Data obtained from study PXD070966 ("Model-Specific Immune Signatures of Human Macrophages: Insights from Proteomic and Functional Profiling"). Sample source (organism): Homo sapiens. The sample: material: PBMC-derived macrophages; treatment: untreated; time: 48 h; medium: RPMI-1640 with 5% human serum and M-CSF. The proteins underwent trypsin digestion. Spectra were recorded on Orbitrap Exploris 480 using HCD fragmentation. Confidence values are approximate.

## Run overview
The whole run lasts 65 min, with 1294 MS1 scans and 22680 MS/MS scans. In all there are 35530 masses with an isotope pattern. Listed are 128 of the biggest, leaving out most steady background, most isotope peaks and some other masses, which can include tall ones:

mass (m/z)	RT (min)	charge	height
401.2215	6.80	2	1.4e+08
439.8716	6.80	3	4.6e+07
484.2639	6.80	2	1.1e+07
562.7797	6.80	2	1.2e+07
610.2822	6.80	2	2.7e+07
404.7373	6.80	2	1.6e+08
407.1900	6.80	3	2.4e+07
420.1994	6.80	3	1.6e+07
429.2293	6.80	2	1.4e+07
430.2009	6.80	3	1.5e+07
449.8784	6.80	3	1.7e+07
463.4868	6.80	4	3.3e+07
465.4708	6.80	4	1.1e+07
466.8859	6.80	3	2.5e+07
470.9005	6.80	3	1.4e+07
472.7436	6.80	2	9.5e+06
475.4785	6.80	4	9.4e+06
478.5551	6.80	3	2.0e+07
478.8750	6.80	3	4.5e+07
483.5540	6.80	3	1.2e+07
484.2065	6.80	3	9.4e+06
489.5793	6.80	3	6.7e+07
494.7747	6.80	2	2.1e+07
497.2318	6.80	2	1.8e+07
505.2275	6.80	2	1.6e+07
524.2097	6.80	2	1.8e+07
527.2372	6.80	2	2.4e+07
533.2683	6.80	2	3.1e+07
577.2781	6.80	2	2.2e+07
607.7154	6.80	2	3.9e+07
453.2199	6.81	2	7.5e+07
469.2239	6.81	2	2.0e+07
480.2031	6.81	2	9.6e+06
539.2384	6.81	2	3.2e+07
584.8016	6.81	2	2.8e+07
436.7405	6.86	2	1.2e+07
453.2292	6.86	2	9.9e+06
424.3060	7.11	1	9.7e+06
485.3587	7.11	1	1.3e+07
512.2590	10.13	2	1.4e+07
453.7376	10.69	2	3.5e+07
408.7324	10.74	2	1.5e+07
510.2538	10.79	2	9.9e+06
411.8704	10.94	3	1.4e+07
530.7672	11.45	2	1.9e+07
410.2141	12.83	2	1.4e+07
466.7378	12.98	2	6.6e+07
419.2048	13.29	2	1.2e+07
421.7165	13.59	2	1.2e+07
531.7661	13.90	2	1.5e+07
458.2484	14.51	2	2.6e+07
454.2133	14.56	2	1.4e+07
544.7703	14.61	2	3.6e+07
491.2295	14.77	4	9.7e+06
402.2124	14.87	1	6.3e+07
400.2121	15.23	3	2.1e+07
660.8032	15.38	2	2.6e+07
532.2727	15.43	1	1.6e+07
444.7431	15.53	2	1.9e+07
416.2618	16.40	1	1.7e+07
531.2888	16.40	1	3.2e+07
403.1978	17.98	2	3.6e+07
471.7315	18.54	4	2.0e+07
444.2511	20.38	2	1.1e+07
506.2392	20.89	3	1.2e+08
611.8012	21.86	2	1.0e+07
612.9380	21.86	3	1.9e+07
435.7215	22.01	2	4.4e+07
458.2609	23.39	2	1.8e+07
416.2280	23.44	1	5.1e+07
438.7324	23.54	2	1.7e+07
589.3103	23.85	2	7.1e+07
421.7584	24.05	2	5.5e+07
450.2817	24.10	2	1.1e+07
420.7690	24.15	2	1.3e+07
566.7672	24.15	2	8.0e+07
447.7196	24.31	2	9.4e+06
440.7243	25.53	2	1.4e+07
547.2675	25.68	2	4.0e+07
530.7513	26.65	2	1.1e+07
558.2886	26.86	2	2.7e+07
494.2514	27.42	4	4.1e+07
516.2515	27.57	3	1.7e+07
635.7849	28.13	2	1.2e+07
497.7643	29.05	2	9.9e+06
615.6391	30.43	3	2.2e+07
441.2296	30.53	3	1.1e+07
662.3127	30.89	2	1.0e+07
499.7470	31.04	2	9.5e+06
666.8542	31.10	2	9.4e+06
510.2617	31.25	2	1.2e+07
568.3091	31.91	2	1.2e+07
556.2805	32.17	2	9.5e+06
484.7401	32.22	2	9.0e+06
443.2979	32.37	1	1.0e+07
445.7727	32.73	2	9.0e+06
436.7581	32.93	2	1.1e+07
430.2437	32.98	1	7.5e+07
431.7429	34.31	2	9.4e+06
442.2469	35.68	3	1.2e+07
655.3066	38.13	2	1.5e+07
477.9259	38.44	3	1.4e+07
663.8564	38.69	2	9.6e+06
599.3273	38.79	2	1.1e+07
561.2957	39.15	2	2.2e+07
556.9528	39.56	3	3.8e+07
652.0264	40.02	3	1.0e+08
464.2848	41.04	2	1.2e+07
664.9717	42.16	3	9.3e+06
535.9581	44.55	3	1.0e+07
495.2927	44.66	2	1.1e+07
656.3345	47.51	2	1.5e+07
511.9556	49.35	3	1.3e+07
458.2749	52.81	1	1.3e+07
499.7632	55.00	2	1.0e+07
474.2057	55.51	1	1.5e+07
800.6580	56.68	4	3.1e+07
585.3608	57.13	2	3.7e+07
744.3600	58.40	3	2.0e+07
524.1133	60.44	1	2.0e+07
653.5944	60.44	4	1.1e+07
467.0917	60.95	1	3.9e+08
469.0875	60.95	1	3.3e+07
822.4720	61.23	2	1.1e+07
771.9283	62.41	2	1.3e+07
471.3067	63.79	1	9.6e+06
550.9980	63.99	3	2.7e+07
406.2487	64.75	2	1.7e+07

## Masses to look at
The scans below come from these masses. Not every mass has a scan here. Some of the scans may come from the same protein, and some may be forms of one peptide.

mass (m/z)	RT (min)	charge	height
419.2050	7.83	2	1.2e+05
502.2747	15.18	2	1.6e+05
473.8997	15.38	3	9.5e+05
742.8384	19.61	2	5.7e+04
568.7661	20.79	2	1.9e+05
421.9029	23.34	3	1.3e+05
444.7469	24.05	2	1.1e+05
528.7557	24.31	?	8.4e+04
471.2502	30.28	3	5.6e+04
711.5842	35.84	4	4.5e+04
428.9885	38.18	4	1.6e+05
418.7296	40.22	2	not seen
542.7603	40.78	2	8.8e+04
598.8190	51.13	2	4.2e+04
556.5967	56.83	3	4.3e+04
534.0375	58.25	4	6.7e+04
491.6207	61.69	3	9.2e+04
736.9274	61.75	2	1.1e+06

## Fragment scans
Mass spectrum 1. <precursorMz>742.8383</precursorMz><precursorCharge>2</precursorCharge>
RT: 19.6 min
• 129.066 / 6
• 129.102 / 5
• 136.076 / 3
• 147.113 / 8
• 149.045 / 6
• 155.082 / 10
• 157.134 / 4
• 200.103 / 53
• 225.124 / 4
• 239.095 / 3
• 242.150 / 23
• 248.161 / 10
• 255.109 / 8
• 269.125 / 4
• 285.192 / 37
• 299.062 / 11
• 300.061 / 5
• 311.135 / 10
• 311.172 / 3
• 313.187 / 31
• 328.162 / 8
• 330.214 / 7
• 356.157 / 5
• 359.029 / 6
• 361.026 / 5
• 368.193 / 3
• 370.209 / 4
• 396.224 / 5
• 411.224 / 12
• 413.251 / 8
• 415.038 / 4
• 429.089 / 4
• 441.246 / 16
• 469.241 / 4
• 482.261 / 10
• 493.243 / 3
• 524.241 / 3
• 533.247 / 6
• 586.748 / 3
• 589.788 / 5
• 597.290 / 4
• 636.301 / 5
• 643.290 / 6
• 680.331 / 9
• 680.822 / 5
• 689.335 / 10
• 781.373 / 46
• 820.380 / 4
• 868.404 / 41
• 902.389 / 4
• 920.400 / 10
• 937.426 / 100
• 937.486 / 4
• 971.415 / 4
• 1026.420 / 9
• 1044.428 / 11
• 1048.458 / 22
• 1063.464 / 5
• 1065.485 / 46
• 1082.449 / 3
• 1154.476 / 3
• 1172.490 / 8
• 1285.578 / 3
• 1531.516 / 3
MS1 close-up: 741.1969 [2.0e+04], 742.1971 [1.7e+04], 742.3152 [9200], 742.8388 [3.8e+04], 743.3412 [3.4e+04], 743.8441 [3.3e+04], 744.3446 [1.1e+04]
Putative IDs: no reliable match

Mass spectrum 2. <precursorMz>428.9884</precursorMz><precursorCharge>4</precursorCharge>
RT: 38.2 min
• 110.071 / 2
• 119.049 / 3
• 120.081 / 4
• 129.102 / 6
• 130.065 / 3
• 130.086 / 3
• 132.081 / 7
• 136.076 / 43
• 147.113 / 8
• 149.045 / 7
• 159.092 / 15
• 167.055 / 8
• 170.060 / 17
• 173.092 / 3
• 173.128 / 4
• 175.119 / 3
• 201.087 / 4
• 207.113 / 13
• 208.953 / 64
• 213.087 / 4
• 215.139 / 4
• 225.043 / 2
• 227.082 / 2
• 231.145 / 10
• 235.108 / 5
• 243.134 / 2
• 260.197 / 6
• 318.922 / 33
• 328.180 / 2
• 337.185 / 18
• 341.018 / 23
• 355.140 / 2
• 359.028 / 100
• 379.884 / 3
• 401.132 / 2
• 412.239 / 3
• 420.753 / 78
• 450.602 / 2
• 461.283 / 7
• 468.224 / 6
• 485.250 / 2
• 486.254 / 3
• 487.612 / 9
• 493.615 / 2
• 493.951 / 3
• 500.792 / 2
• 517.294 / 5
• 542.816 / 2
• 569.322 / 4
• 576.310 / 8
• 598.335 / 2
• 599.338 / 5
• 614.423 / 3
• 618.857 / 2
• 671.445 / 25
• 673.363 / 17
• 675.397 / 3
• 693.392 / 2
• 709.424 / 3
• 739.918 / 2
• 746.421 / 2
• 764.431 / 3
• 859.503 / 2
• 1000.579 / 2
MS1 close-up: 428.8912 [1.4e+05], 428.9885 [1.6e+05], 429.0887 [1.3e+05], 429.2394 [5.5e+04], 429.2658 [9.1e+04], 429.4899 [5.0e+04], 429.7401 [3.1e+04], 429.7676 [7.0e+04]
Putative IDs:
1. YAEIVHLTLPDGTKR, probability 0.99
Source protein: V-type proton ATPase subunit B, brain isoform (ATP6V1B2, P21281)
Peak assignments:
mz,ion
175.119,y1
461.283,y4
231.145,y4 2+
673.363,y6
337.185,y6 2+
1000.579,y9
500.792,y9 2+
379.884,y10 3+
618.857,y11 2+
675.397,y12 2+
450.602,y12 3+
739.918,y13 2+
493.615,y13 3+
517.294,y14 3+
235.108,b2
569.322,b10 2+
328.180,y6-H2O 2+
207.113,a2
110.071,imm(H)
136.076,imm(Y)
493.951,y13 3+ 13C

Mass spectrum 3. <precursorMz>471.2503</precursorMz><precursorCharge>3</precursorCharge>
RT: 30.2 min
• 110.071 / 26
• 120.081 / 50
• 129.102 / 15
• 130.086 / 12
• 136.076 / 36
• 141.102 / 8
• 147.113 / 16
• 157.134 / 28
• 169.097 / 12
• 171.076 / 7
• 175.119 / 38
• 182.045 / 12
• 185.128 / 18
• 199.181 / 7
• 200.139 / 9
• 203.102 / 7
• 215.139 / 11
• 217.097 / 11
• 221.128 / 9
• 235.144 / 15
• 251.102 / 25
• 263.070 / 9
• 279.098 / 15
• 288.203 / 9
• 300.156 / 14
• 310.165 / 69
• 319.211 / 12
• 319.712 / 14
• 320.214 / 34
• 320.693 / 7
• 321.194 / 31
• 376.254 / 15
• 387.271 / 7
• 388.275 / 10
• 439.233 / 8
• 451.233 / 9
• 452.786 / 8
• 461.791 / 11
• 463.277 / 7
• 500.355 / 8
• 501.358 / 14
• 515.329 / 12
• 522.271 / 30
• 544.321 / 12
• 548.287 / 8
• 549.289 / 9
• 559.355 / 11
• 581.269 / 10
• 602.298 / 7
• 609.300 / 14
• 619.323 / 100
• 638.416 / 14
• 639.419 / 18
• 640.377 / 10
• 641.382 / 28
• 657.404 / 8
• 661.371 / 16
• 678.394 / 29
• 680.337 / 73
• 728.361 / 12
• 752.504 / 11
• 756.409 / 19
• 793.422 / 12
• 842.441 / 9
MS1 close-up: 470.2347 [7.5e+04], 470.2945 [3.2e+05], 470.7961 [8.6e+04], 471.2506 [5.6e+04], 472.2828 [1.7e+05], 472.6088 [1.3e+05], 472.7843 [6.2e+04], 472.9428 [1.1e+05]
Putative IDs:
1. VEHGSVALPAIM[Dioxidation]R, probability 0.85
Source protein: Talin-1 (TLN1, Q9Y490)
Peak assignments:
mz,ion
175.119,y1
451.233,y3
522.271,y4
619.323,y5
310.165,y5 2+
609.300,b6
680.337,b7
793.422,b8
602.298,y5-NH3
110.071,imm(H)

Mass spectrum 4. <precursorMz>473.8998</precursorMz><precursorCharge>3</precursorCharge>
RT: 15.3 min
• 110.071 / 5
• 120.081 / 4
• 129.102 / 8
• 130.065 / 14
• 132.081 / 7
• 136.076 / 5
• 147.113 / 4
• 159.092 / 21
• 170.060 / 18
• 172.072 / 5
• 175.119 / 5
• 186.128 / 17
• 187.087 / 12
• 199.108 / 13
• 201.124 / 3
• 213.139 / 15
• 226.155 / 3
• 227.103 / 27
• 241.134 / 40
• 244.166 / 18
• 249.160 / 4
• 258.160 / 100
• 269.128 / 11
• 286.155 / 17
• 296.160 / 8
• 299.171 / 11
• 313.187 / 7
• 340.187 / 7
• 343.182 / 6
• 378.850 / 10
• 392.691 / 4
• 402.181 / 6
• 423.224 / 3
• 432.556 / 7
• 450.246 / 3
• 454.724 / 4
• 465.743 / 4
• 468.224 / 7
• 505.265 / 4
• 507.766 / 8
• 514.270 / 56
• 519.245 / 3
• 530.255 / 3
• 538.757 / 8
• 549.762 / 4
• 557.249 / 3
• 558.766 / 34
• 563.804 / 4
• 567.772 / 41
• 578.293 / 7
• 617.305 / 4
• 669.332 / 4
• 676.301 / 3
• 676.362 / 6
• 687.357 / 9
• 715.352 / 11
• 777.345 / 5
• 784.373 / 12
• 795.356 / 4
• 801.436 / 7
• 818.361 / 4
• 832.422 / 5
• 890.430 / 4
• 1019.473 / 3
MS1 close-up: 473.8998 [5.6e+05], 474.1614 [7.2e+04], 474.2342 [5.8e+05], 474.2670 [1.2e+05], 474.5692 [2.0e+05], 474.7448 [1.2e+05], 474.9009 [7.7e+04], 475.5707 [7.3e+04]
Putative IDs:
1. WVPEITHH[Oxidation]C[Carbamidomethyl]PK, probability 0.70
Source protein: Cell division control protein 42 homolog (CDC42, P60953), if the peptide is right
Peak assignments:
mz,ion
147.113,y1
244.166,y2
557.249,y4
795.356,y6
454.724,y7 2+
519.245,y8 2+
567.772,y9 2+
378.850,y9 3+
617.305,y10 2+
286.155,b2
129.102,y1-H2O
226.155,y2-H2O
777.345,y6-H2O
890.430,y7-H2O
1019.473,y8-H2O
558.766,y9-H2O 2+
258.160,a2
468.224,precursor-NH3 3+
340.187,int PEI
578.293,int PEITH
110.071,imm(H)
159.092,imm(W)

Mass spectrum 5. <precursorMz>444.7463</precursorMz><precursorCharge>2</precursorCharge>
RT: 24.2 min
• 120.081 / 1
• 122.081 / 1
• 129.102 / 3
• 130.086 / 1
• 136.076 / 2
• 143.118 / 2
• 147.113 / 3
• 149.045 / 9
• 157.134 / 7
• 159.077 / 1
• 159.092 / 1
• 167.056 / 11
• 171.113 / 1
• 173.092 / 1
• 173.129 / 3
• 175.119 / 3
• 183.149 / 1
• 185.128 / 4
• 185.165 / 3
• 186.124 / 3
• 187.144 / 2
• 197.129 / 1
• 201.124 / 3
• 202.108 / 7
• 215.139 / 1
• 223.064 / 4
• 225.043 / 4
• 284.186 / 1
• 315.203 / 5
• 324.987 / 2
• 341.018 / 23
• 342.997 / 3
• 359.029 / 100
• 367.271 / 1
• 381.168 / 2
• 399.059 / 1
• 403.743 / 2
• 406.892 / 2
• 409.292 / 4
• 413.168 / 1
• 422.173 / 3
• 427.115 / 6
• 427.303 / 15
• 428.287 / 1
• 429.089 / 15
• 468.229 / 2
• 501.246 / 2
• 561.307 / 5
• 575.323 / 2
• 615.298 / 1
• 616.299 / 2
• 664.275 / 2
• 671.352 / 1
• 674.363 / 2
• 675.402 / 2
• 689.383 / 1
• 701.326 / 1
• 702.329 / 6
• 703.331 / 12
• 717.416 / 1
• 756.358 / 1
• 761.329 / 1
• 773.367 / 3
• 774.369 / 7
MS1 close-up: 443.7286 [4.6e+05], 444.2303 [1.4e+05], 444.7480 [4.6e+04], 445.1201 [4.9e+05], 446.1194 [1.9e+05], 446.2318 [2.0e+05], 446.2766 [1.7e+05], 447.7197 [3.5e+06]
Putative IDs:
1. EALM[Oxidation]IPAK, probability 0.90
Source protein: Adenosine deaminase 2 (ADA2, Q9NZK5)
Peak assignments:
mz,ion
147.113,y1
315.203,y3
428.287,y4
575.323,y5
129.102,y1-H2O
130.086,y1-NH3
201.124,y2-NH3
173.092,a2

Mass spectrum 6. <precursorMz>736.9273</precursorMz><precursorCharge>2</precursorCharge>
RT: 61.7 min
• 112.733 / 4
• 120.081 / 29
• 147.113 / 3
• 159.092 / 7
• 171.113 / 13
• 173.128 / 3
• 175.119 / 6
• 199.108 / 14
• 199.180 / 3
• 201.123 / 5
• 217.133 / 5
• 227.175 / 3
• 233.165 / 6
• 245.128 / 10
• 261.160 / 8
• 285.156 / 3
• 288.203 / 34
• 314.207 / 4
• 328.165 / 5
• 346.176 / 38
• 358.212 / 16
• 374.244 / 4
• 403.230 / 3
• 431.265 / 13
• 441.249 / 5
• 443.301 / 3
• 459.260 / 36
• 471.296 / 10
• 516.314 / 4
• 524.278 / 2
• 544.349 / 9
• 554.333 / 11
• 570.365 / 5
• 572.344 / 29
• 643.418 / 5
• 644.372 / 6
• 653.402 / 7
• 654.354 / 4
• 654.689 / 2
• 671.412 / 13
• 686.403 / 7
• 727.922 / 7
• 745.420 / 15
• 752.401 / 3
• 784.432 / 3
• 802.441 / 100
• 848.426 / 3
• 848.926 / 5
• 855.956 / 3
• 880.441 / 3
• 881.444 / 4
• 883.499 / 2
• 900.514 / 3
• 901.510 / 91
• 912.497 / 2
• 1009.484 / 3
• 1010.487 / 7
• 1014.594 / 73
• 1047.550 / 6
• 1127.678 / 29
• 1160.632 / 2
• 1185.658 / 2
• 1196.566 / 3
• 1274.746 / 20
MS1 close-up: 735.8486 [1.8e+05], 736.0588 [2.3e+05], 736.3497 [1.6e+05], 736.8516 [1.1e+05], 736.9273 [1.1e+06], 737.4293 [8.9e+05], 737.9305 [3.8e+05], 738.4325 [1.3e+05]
Putative IDs:
1. TPFLLVGTQIDLR, probability 0.99
Source protein: Cell division control protein 42 homolog (CDC42, P60953)
Peak assignments:
mz,ion
175.119,y1
288.203,y2
403.230,y3
516.314,y4
644.372,y5
745.420,y6
802.441,y7
901.510,y8
1014.594,y9
1127.678,y10
1274.746,y11
686.403,y12 2+
199.108,b2
346.176,b3
459.260,b4
572.344,b5
671.412,b6
1185.658,b11
784.432,y7-H2O
883.499,y8-H2O
328.165,b3-H2O
441.249,b4-H2O
554.333,b5-H2O
653.402,b6-H2O
171.113,a2
431.265,a4
544.349,a5
643.418,a6
727.922,precursor-H2O 2+
199.180,int LL-CO
217.133,int PF-CO
227.175,int LL
233.165,int FL-CO
245.128,int PF
261.160,int FL
358.212,int PFL
374.244,int FLL
471.296,int PFLL
570.365,int PFLLV
120.081,imm(F)
Probable co-eluting peptide: TVLIM[Oxidation]ELINNVAK/2 at m/z 737.42, with y1 147.113, b2 201.123, b3 314.207, y8 900.514, y9 1047.550, y10 1160.632

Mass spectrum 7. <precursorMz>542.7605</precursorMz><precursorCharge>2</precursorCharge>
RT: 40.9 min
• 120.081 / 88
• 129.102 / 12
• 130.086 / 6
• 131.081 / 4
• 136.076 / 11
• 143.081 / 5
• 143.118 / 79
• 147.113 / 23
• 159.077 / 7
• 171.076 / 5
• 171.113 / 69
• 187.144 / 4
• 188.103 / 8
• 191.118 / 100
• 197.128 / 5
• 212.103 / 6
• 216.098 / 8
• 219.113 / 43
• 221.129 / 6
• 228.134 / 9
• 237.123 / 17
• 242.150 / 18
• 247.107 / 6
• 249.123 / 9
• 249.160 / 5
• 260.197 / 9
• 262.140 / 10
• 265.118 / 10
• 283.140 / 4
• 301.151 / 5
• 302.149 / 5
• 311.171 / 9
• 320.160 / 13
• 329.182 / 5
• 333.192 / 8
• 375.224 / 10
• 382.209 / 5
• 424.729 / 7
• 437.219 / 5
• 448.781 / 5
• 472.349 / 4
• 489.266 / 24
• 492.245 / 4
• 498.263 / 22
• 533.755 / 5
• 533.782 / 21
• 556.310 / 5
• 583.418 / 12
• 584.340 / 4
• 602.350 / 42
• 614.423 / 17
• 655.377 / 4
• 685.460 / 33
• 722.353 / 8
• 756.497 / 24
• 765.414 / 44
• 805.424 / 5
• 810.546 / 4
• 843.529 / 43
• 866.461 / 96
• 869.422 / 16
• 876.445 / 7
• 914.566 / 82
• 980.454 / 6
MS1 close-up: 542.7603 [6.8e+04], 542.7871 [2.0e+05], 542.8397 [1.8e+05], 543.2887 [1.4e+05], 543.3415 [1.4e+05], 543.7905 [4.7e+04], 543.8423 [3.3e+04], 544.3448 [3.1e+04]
Putative IDs:
1. NTFM[Oxidation]EIWK, probability 0.90
Source protein: Adenosine deaminase 2 (ADA2, Q9NZK5)
Peak assignments:
mz,ion
147.113,y1
333.192,y2
722.353,y5
869.422,y6
216.098,b2
129.102,y1-H2O
130.086,y1-NH3
805.424,y6-CH4SO
188.103,a2
533.755,precursor-H2O 2+
120.081,imm(F)
Probable co-eluting peptide: AVASAAAALVLK/2 at m/z 542.84, with b2 171.113, b3 242.150, y2 260.197, b4 329.182, y4 472.349, y6 614.423, y7 685.460, y8 756.497, y9 843.529, y10 914.566

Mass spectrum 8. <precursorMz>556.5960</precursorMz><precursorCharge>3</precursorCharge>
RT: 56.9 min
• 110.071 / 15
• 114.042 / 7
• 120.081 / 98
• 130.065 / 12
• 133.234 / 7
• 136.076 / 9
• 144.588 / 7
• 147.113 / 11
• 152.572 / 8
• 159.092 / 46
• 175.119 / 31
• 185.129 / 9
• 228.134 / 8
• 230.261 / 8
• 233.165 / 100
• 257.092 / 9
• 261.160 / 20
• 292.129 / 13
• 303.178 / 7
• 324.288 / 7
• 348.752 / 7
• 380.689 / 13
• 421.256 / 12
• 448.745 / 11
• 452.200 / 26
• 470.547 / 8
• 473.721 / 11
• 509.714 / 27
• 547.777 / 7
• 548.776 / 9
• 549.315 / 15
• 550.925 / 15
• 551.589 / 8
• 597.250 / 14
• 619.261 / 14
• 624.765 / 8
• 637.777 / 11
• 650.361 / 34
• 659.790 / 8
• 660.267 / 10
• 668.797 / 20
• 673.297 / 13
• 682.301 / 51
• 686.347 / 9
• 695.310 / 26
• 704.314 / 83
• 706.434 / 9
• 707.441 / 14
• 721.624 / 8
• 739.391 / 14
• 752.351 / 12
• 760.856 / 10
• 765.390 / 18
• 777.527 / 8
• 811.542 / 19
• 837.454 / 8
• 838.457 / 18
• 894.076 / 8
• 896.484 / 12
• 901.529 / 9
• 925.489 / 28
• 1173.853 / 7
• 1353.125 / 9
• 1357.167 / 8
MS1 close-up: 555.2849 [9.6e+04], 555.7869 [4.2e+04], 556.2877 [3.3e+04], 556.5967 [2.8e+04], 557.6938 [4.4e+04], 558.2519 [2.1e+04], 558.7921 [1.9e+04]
Putative IDs:
1. FIAVGYVDDTQFVR and a calcium ion in place of two protons (+37.947 Da), position not fixed by the fragments, probability 0.90
Source protein: HLA class I histocompatibility antigen, A alpha chain (HLA-A, P04439)
Peak assignments:
mz,ion
175.119,y1
421.256,y3
549.315,y4
650.361,y5
765.390,y6
619.261,y10 2+
668.797,y11 2+
704.314,y12 2+
760.856,y13 2+
261.160,b2
659.790,y11-H2O 2+
695.310,y12-H2O 2+
752.351,y13-NH3 2+
233.165,a2
550.925,precursor-NH3 3+
185.129,int IA
228.134,int AVG
120.081,imm(F)
136.076,imm(Y)

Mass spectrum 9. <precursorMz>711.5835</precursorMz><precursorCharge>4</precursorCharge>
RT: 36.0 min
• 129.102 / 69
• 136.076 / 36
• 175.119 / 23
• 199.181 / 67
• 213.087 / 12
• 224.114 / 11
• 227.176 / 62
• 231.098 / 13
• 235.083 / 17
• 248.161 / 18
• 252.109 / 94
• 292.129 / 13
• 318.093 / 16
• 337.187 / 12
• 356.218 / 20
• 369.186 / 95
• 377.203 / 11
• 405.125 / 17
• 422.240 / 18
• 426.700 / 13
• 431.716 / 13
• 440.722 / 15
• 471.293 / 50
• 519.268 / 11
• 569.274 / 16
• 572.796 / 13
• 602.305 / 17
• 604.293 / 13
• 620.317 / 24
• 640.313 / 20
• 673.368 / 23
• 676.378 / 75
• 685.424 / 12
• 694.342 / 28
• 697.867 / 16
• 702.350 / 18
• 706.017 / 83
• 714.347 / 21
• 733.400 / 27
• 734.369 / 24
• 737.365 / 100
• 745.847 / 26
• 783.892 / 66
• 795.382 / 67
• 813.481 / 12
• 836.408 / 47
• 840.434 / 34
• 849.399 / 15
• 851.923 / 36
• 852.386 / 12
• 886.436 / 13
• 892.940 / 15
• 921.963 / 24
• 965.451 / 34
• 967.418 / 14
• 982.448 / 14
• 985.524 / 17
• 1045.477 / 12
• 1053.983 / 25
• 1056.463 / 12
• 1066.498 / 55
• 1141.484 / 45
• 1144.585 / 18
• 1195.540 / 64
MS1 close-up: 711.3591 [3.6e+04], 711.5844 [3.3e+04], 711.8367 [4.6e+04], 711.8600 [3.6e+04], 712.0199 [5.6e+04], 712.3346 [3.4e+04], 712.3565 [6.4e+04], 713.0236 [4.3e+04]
Putative IDs:
1. NHPVATLM[Dioxidation]ATGHPMVISSDDPAM[Oxidation]FGAK, probability 0.55
2. NHPVATLMATGHPM[Dioxidation]VISSDDPAM[Oxidation]FGAK, probability 0.30
The peaks do not settle the modification site.
Source protein: Adenosine deaminase 2 (ADA2, Q9NZK5)
Peak assignments for the leading candidate:
mz,ion
422.240,y4
569.274,y5
640.313,y6
737.365,y7
369.186,y7 2+
852.386,y8
426.700,y8 2+
967.418,y9
1141.484,y11
252.109,b2
519.268,b5
620.317,b6
733.400,b7
745.847,b14 2+
795.382,b15 2+
851.923,b16 2+
1053.983,b20 2+
129.102,y1-H2O
673.368,y7-CH4SO
337.187,y7-CH4SO 2+
965.451,y19-H2O 2+
235.083,b2-NH3
602.305,b6-H2O
886.436,b17-H2O 2+
1045.477,b20-NH3 2+
224.114,a2
318.093,int SDD
405.125,int SSDD

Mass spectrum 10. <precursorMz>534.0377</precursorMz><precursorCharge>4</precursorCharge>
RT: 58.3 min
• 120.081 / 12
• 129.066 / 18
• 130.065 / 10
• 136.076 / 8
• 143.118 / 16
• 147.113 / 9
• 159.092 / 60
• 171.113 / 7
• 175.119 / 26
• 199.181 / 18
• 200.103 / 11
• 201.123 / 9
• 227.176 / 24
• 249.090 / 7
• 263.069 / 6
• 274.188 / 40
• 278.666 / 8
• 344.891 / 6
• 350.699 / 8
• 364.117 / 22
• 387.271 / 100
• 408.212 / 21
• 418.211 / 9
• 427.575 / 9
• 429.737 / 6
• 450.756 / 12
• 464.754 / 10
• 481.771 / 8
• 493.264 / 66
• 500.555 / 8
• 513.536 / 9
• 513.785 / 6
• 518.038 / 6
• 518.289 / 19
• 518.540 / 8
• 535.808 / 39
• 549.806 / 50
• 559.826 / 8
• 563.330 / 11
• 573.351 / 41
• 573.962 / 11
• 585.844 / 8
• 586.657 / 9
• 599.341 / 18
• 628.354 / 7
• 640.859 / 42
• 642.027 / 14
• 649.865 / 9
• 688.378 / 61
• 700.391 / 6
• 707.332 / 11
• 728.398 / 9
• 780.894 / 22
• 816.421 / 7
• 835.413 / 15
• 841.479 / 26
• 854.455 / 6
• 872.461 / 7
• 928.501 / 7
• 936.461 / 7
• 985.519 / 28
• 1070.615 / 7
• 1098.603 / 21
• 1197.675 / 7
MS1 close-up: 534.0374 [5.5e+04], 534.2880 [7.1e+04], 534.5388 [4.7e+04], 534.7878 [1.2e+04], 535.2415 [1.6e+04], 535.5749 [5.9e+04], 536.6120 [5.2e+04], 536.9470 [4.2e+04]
Putative IDs:
1. GAALHLHDIGIVTM[Oxidation]DWLVR, probability 0.99
Source protein: Adenosine deaminase 2 (ADA2, Q9NZK5)
Peak assignments:
mz,ion
175.119,y1
274.188,y2
387.271,y3
573.351,y4
688.378,y5
835.413,y6
418.211,y6 2+
936.461,y7
129.066,b2
200.103,b3
563.330,b6
700.391,b7
350.699,b7 2+
408.212,b8 2+
928.501,b9
464.754,b9 2+
985.519,b10
493.264,b10 2+
1098.603,b11
549.806,b11 2+
1197.675,b12
599.341,b12 2+
649.865,b13 2+
780.894,b15 2+
278.666,y4-NH3 2+
872.461,y7-CH4SO
640.859,b13-H2O 2+
1070.615,a11
518.038,precursor-CH4SO 4+
143.118,int IG-CO
171.113,int IG
201.123,int VT
249.090,int TM[Oxidation]
263.069,int M[Oxidation]D
364.117,int TM[Oxidation]D
159.092,imm(W)

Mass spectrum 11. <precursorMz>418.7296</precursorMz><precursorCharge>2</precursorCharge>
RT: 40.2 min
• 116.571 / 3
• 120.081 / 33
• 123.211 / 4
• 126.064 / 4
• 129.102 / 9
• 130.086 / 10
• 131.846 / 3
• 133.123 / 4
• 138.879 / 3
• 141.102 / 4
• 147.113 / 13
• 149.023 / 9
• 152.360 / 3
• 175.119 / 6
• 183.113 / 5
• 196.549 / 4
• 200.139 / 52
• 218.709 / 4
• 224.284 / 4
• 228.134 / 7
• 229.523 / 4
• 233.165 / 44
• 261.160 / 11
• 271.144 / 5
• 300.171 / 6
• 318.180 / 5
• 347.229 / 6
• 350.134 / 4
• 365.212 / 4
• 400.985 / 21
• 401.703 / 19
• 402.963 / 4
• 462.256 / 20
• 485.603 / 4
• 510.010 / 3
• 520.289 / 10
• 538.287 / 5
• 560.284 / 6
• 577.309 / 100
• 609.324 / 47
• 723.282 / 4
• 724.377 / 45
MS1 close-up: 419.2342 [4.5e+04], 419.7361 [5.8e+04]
Putative IDs:
1. NLFDSIK, probability 0.90
Source protein: Cytohesin-4 (CYTH4, Q9UIA0)
Peak assignments:
mz,ion
147.113,y1
347.229,y3
462.256,y4
609.324,y5
228.134,b2
129.102,y1-H2O
130.086,y1-NH3
200.139,a2
350.134,int FDS
120.081,imm(F)

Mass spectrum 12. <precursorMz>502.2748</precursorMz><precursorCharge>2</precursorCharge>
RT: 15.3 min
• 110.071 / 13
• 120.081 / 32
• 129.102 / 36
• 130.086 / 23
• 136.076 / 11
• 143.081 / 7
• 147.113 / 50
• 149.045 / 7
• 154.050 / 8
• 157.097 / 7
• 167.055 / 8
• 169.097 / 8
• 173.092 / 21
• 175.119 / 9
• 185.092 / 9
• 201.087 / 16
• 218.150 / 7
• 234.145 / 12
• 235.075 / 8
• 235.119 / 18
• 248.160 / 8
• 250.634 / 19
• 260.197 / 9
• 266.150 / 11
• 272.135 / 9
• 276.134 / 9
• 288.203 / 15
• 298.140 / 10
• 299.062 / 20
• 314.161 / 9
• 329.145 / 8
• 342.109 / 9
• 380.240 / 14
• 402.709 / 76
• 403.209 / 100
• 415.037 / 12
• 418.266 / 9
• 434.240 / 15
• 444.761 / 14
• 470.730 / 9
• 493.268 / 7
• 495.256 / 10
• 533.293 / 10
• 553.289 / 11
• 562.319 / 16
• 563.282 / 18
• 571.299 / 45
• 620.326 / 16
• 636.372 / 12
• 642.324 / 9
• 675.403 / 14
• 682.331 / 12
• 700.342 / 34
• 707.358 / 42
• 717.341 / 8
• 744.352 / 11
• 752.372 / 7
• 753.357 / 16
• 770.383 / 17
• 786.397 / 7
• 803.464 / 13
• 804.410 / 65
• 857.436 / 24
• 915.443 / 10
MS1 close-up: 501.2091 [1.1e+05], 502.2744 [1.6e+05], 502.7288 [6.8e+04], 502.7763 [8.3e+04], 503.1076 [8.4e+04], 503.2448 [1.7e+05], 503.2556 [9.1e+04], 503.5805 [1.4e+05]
Putative IDs:
1. AEQLSNTLK, probability 0.99
Source protein: Acyloxyacyl hydrolase (AOAH, P28039)
Peak assignments:
mz,ion
147.113,y1
260.197,y2
562.319,y5
675.403,y6
803.464,y7
201.087,b2
329.145,b3
744.352,b7
857.436,b8
129.102,y1-H2O
130.086,y1-NH3
173.092,a2
493.268,precursor-H2O 2+
Probable co-eluting peptide: HPPAPAEPSSDLASK/3 at m/z 501.92, with y2 234.145, b2 235.119, b4 403.209, y4 418.266, y5 533.293, b6 571.299, y6 620.326, b7 700.342, y7 707.358, y8 804.410

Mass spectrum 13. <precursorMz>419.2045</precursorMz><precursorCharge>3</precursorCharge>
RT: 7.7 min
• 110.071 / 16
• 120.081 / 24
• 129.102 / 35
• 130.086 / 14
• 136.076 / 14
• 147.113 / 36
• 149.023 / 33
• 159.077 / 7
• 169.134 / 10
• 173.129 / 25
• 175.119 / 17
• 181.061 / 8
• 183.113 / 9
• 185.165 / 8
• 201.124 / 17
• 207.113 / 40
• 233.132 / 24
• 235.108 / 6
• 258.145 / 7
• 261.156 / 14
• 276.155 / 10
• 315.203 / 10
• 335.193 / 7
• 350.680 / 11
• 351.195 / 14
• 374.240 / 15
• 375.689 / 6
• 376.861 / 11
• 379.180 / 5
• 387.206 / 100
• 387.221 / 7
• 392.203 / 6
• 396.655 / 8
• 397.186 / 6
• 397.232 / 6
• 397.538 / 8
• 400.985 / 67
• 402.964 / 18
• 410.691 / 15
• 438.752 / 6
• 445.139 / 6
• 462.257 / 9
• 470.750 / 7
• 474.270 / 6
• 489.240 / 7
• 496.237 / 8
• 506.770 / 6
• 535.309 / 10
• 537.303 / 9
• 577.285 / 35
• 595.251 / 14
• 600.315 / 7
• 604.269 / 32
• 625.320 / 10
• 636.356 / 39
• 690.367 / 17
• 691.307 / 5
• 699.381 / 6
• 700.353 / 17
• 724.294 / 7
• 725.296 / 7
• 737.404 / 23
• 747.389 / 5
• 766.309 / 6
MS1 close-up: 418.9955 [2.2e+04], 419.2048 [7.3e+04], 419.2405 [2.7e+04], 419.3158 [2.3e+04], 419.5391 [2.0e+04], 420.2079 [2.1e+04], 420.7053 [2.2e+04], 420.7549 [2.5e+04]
Putative IDs:
1. EDAM[Oxidation]K[Carbamidomethyl]AYINK, probability 0.40
Source protein: Acyl-CoA-binding protein (DBI, P07108), if the peptide is right
Peak assignments:
mz,ion
147.113,y1
261.156,y2
374.240,y3
537.303,y4
397.232,y6 2+
470.750,y7 2+
129.102,y1-H2O
130.086,y1-NH3
438.752,y7-CH4SO 2+
445.139,b4-H2O
136.076,imm(Y)

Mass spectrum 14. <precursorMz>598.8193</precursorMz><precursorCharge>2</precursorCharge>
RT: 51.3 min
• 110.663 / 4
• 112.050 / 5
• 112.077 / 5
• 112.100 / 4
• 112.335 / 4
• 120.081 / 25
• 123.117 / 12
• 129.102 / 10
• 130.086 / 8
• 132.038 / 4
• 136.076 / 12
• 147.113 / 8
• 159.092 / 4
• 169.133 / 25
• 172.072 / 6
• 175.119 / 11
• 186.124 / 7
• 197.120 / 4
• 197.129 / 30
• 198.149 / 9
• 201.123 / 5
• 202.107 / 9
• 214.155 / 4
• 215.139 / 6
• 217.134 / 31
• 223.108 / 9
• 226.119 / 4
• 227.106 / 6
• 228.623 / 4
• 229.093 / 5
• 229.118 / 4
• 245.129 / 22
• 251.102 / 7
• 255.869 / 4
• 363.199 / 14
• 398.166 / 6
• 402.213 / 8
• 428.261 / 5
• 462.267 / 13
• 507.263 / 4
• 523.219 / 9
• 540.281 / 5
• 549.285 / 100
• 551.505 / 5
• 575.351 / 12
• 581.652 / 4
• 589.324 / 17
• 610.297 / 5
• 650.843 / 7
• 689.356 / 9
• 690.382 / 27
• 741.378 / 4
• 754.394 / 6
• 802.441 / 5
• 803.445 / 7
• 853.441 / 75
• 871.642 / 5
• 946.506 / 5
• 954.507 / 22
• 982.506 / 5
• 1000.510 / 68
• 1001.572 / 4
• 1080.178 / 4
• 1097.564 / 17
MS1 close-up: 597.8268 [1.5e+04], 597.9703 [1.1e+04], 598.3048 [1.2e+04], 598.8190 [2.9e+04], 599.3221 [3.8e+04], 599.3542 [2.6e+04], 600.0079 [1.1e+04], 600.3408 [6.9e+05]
Putative IDs:
1. VPFYDLVSTR, probability 0.99
Source protein: Cytohesin-4 (CYTH4, Q9UIA0)
Peak assignments:
mz,ion
175.119,y1
363.199,y3
462.267,y4
575.351,y5
690.382,y6
853.441,y7
1000.510,y8
1097.564,y9
549.285,y9 2+
197.129,b2
507.263,b4
982.506,y8-H2O
540.281,y9-H2O 2+
169.133,a2
201.123,int DL-CO
217.134,int PF-CO
229.118,int DL
245.129,int PF
523.219,int PFYD
120.081,imm(F)
136.076,imm(Y)

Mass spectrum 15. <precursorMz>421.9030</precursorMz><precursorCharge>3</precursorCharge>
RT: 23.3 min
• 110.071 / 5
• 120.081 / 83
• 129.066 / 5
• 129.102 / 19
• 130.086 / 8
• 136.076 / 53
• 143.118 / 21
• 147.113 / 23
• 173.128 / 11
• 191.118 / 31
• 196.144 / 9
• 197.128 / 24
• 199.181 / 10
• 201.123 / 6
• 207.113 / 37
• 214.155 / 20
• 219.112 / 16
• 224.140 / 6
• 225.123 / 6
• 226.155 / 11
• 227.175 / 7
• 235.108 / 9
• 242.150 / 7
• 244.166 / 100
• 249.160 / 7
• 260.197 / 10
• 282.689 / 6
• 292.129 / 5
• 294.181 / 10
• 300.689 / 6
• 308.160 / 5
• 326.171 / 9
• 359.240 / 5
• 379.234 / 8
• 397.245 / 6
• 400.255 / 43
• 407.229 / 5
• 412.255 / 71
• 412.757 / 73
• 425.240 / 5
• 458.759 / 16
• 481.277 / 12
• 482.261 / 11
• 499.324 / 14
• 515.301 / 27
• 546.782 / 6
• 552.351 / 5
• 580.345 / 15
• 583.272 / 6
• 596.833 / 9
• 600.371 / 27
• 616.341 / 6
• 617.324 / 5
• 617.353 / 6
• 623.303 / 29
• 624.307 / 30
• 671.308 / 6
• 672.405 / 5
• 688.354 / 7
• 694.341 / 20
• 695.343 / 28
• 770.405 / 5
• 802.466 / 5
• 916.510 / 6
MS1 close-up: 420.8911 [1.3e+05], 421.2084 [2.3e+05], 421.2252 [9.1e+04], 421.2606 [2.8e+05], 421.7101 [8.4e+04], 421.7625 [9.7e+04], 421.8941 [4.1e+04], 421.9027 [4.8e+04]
Putative IDs:
1. AYINK[Carbamidomethyl]VEELK, probability 0.75
Source protein: Acyl-CoA-binding protein (DBI, P07108), if the peptide is right
Peak assignments:
mz,ion
147.113,y1
260.197,y2
617.353,y5
802.466,y6
916.510,y7
458.759,y7 2+
515.301,y8 2+
596.833,y9 2+
235.108,b2
129.102,y1-H2O
130.086,y1-NH3
207.113,a2
136.076,imm(Y)

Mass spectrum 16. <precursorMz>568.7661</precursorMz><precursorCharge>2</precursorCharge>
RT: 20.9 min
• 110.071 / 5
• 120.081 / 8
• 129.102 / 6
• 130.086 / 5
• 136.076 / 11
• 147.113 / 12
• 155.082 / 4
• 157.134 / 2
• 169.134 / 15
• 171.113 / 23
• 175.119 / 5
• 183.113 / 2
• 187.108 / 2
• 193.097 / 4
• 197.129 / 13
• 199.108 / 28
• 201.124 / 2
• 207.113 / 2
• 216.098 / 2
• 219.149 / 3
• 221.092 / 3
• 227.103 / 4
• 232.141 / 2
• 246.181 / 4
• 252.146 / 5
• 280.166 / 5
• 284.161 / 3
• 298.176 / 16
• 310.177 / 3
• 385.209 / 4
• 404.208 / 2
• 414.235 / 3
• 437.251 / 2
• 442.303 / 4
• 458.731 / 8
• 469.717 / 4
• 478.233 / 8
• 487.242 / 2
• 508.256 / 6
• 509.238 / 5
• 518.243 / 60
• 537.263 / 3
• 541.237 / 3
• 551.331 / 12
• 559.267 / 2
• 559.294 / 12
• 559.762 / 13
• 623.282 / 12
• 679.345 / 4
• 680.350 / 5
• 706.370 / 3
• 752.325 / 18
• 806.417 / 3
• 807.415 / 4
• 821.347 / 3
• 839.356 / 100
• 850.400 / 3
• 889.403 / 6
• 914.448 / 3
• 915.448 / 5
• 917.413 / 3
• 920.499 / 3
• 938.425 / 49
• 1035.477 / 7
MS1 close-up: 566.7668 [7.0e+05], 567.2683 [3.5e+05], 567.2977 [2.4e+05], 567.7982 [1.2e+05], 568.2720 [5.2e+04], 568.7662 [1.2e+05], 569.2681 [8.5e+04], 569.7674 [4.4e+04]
Putative IDs:
1. TPVSEDM[Dioxidation]LGR, probability 0.90
Source protein: V-type proton ATPase subunit B, brain isoform (ATP6V1B2, P21281) (or a close relative)
Peak assignments:
mz,ion
175.119,y1
232.141,y2
508.256,y4
623.282,y5
752.325,y6
839.356,y7
938.425,y8
469.717,y8 2+
1035.477,y9
518.243,y9 2+
199.108,b2
298.176,b3
385.209,b4
821.347,y7-H2O
509.238,y9-H2O 2+
280.166,b3-H2O
171.113,a2
559.762,precursor-H2O 2+
169.134,int PV-CO
187.108,int VS
197.129,int PV
284.161,int PVS

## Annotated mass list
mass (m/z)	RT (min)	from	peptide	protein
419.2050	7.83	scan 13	EDAM[Oxidation]K[Carbamidomethyl]AYINK (only a guess)	DBI, if the peptide is right
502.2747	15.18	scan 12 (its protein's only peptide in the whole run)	AEQLSNTLK	AOAH (rests on one peptide)
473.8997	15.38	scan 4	WVPEITHH[Oxidation]C[Carbamidomethyl]PK (uncertain)	CDC42, if the peptide is right
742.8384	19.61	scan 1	unknown	-
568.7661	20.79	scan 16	TPVSEDM[Dioxidation]LGR	ATP6V1B2 (or a close relative)
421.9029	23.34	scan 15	AYINK[Carbamidomethyl]VEELK (uncertain)	DBI, if the peptide is right
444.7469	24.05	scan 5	EALM[Oxidation]IPAK	ADA2
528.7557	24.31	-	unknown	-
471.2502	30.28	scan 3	VEHGSVALPAIM[Dioxidation]R	TLN1
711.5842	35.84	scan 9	NHPVATLM[Dioxidation]ATGHPMVISSDDPAM[Oxidation]FGAK (site uncertain)	ADA2
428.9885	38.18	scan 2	YAEIVHLTLPDGTKR	ATP6V1B2
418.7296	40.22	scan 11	NLFDSIK	CYTH4
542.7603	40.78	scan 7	NTFM[Oxidation]EIWK	ADA2
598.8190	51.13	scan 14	VPFYDLVSTR	CYTH4
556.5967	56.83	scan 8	FIAVGYVDDTQFVR plus a calcium ion in place of two protons (+37.947 Da), site not determined	HLA-A
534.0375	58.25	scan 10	GAALHLHDIGIVTM[Oxidation]DWLVR	ADA2
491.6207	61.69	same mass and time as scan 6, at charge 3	TPFLLVGTQIDLR	CDC42
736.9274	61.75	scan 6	TPFLLVGTQIDLR	CDC42

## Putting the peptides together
- Scans 2 and 16: 2 peptides of V-type proton ATPase subunit B, brain isoform (ATP6V1B2, P21281). These scans cover residues 68-82 and 121-130 of its 511 residues. 1 of the peptides could also come from a close relative.
- Scans 5, 7, 9 and 10: 4 peptides of Adenosine deaminase 2 (ADA2, Q9NZK5). These scans cover residues 108-126, 339-346, 423-449 and 491-498 of its 511 residues.
- Scans 11 and 14: 2 peptides of Cytohesin-4 (CYTH4, Q9UIA0). These scans cover residues 233-239 and 377-386 of its 394 residues.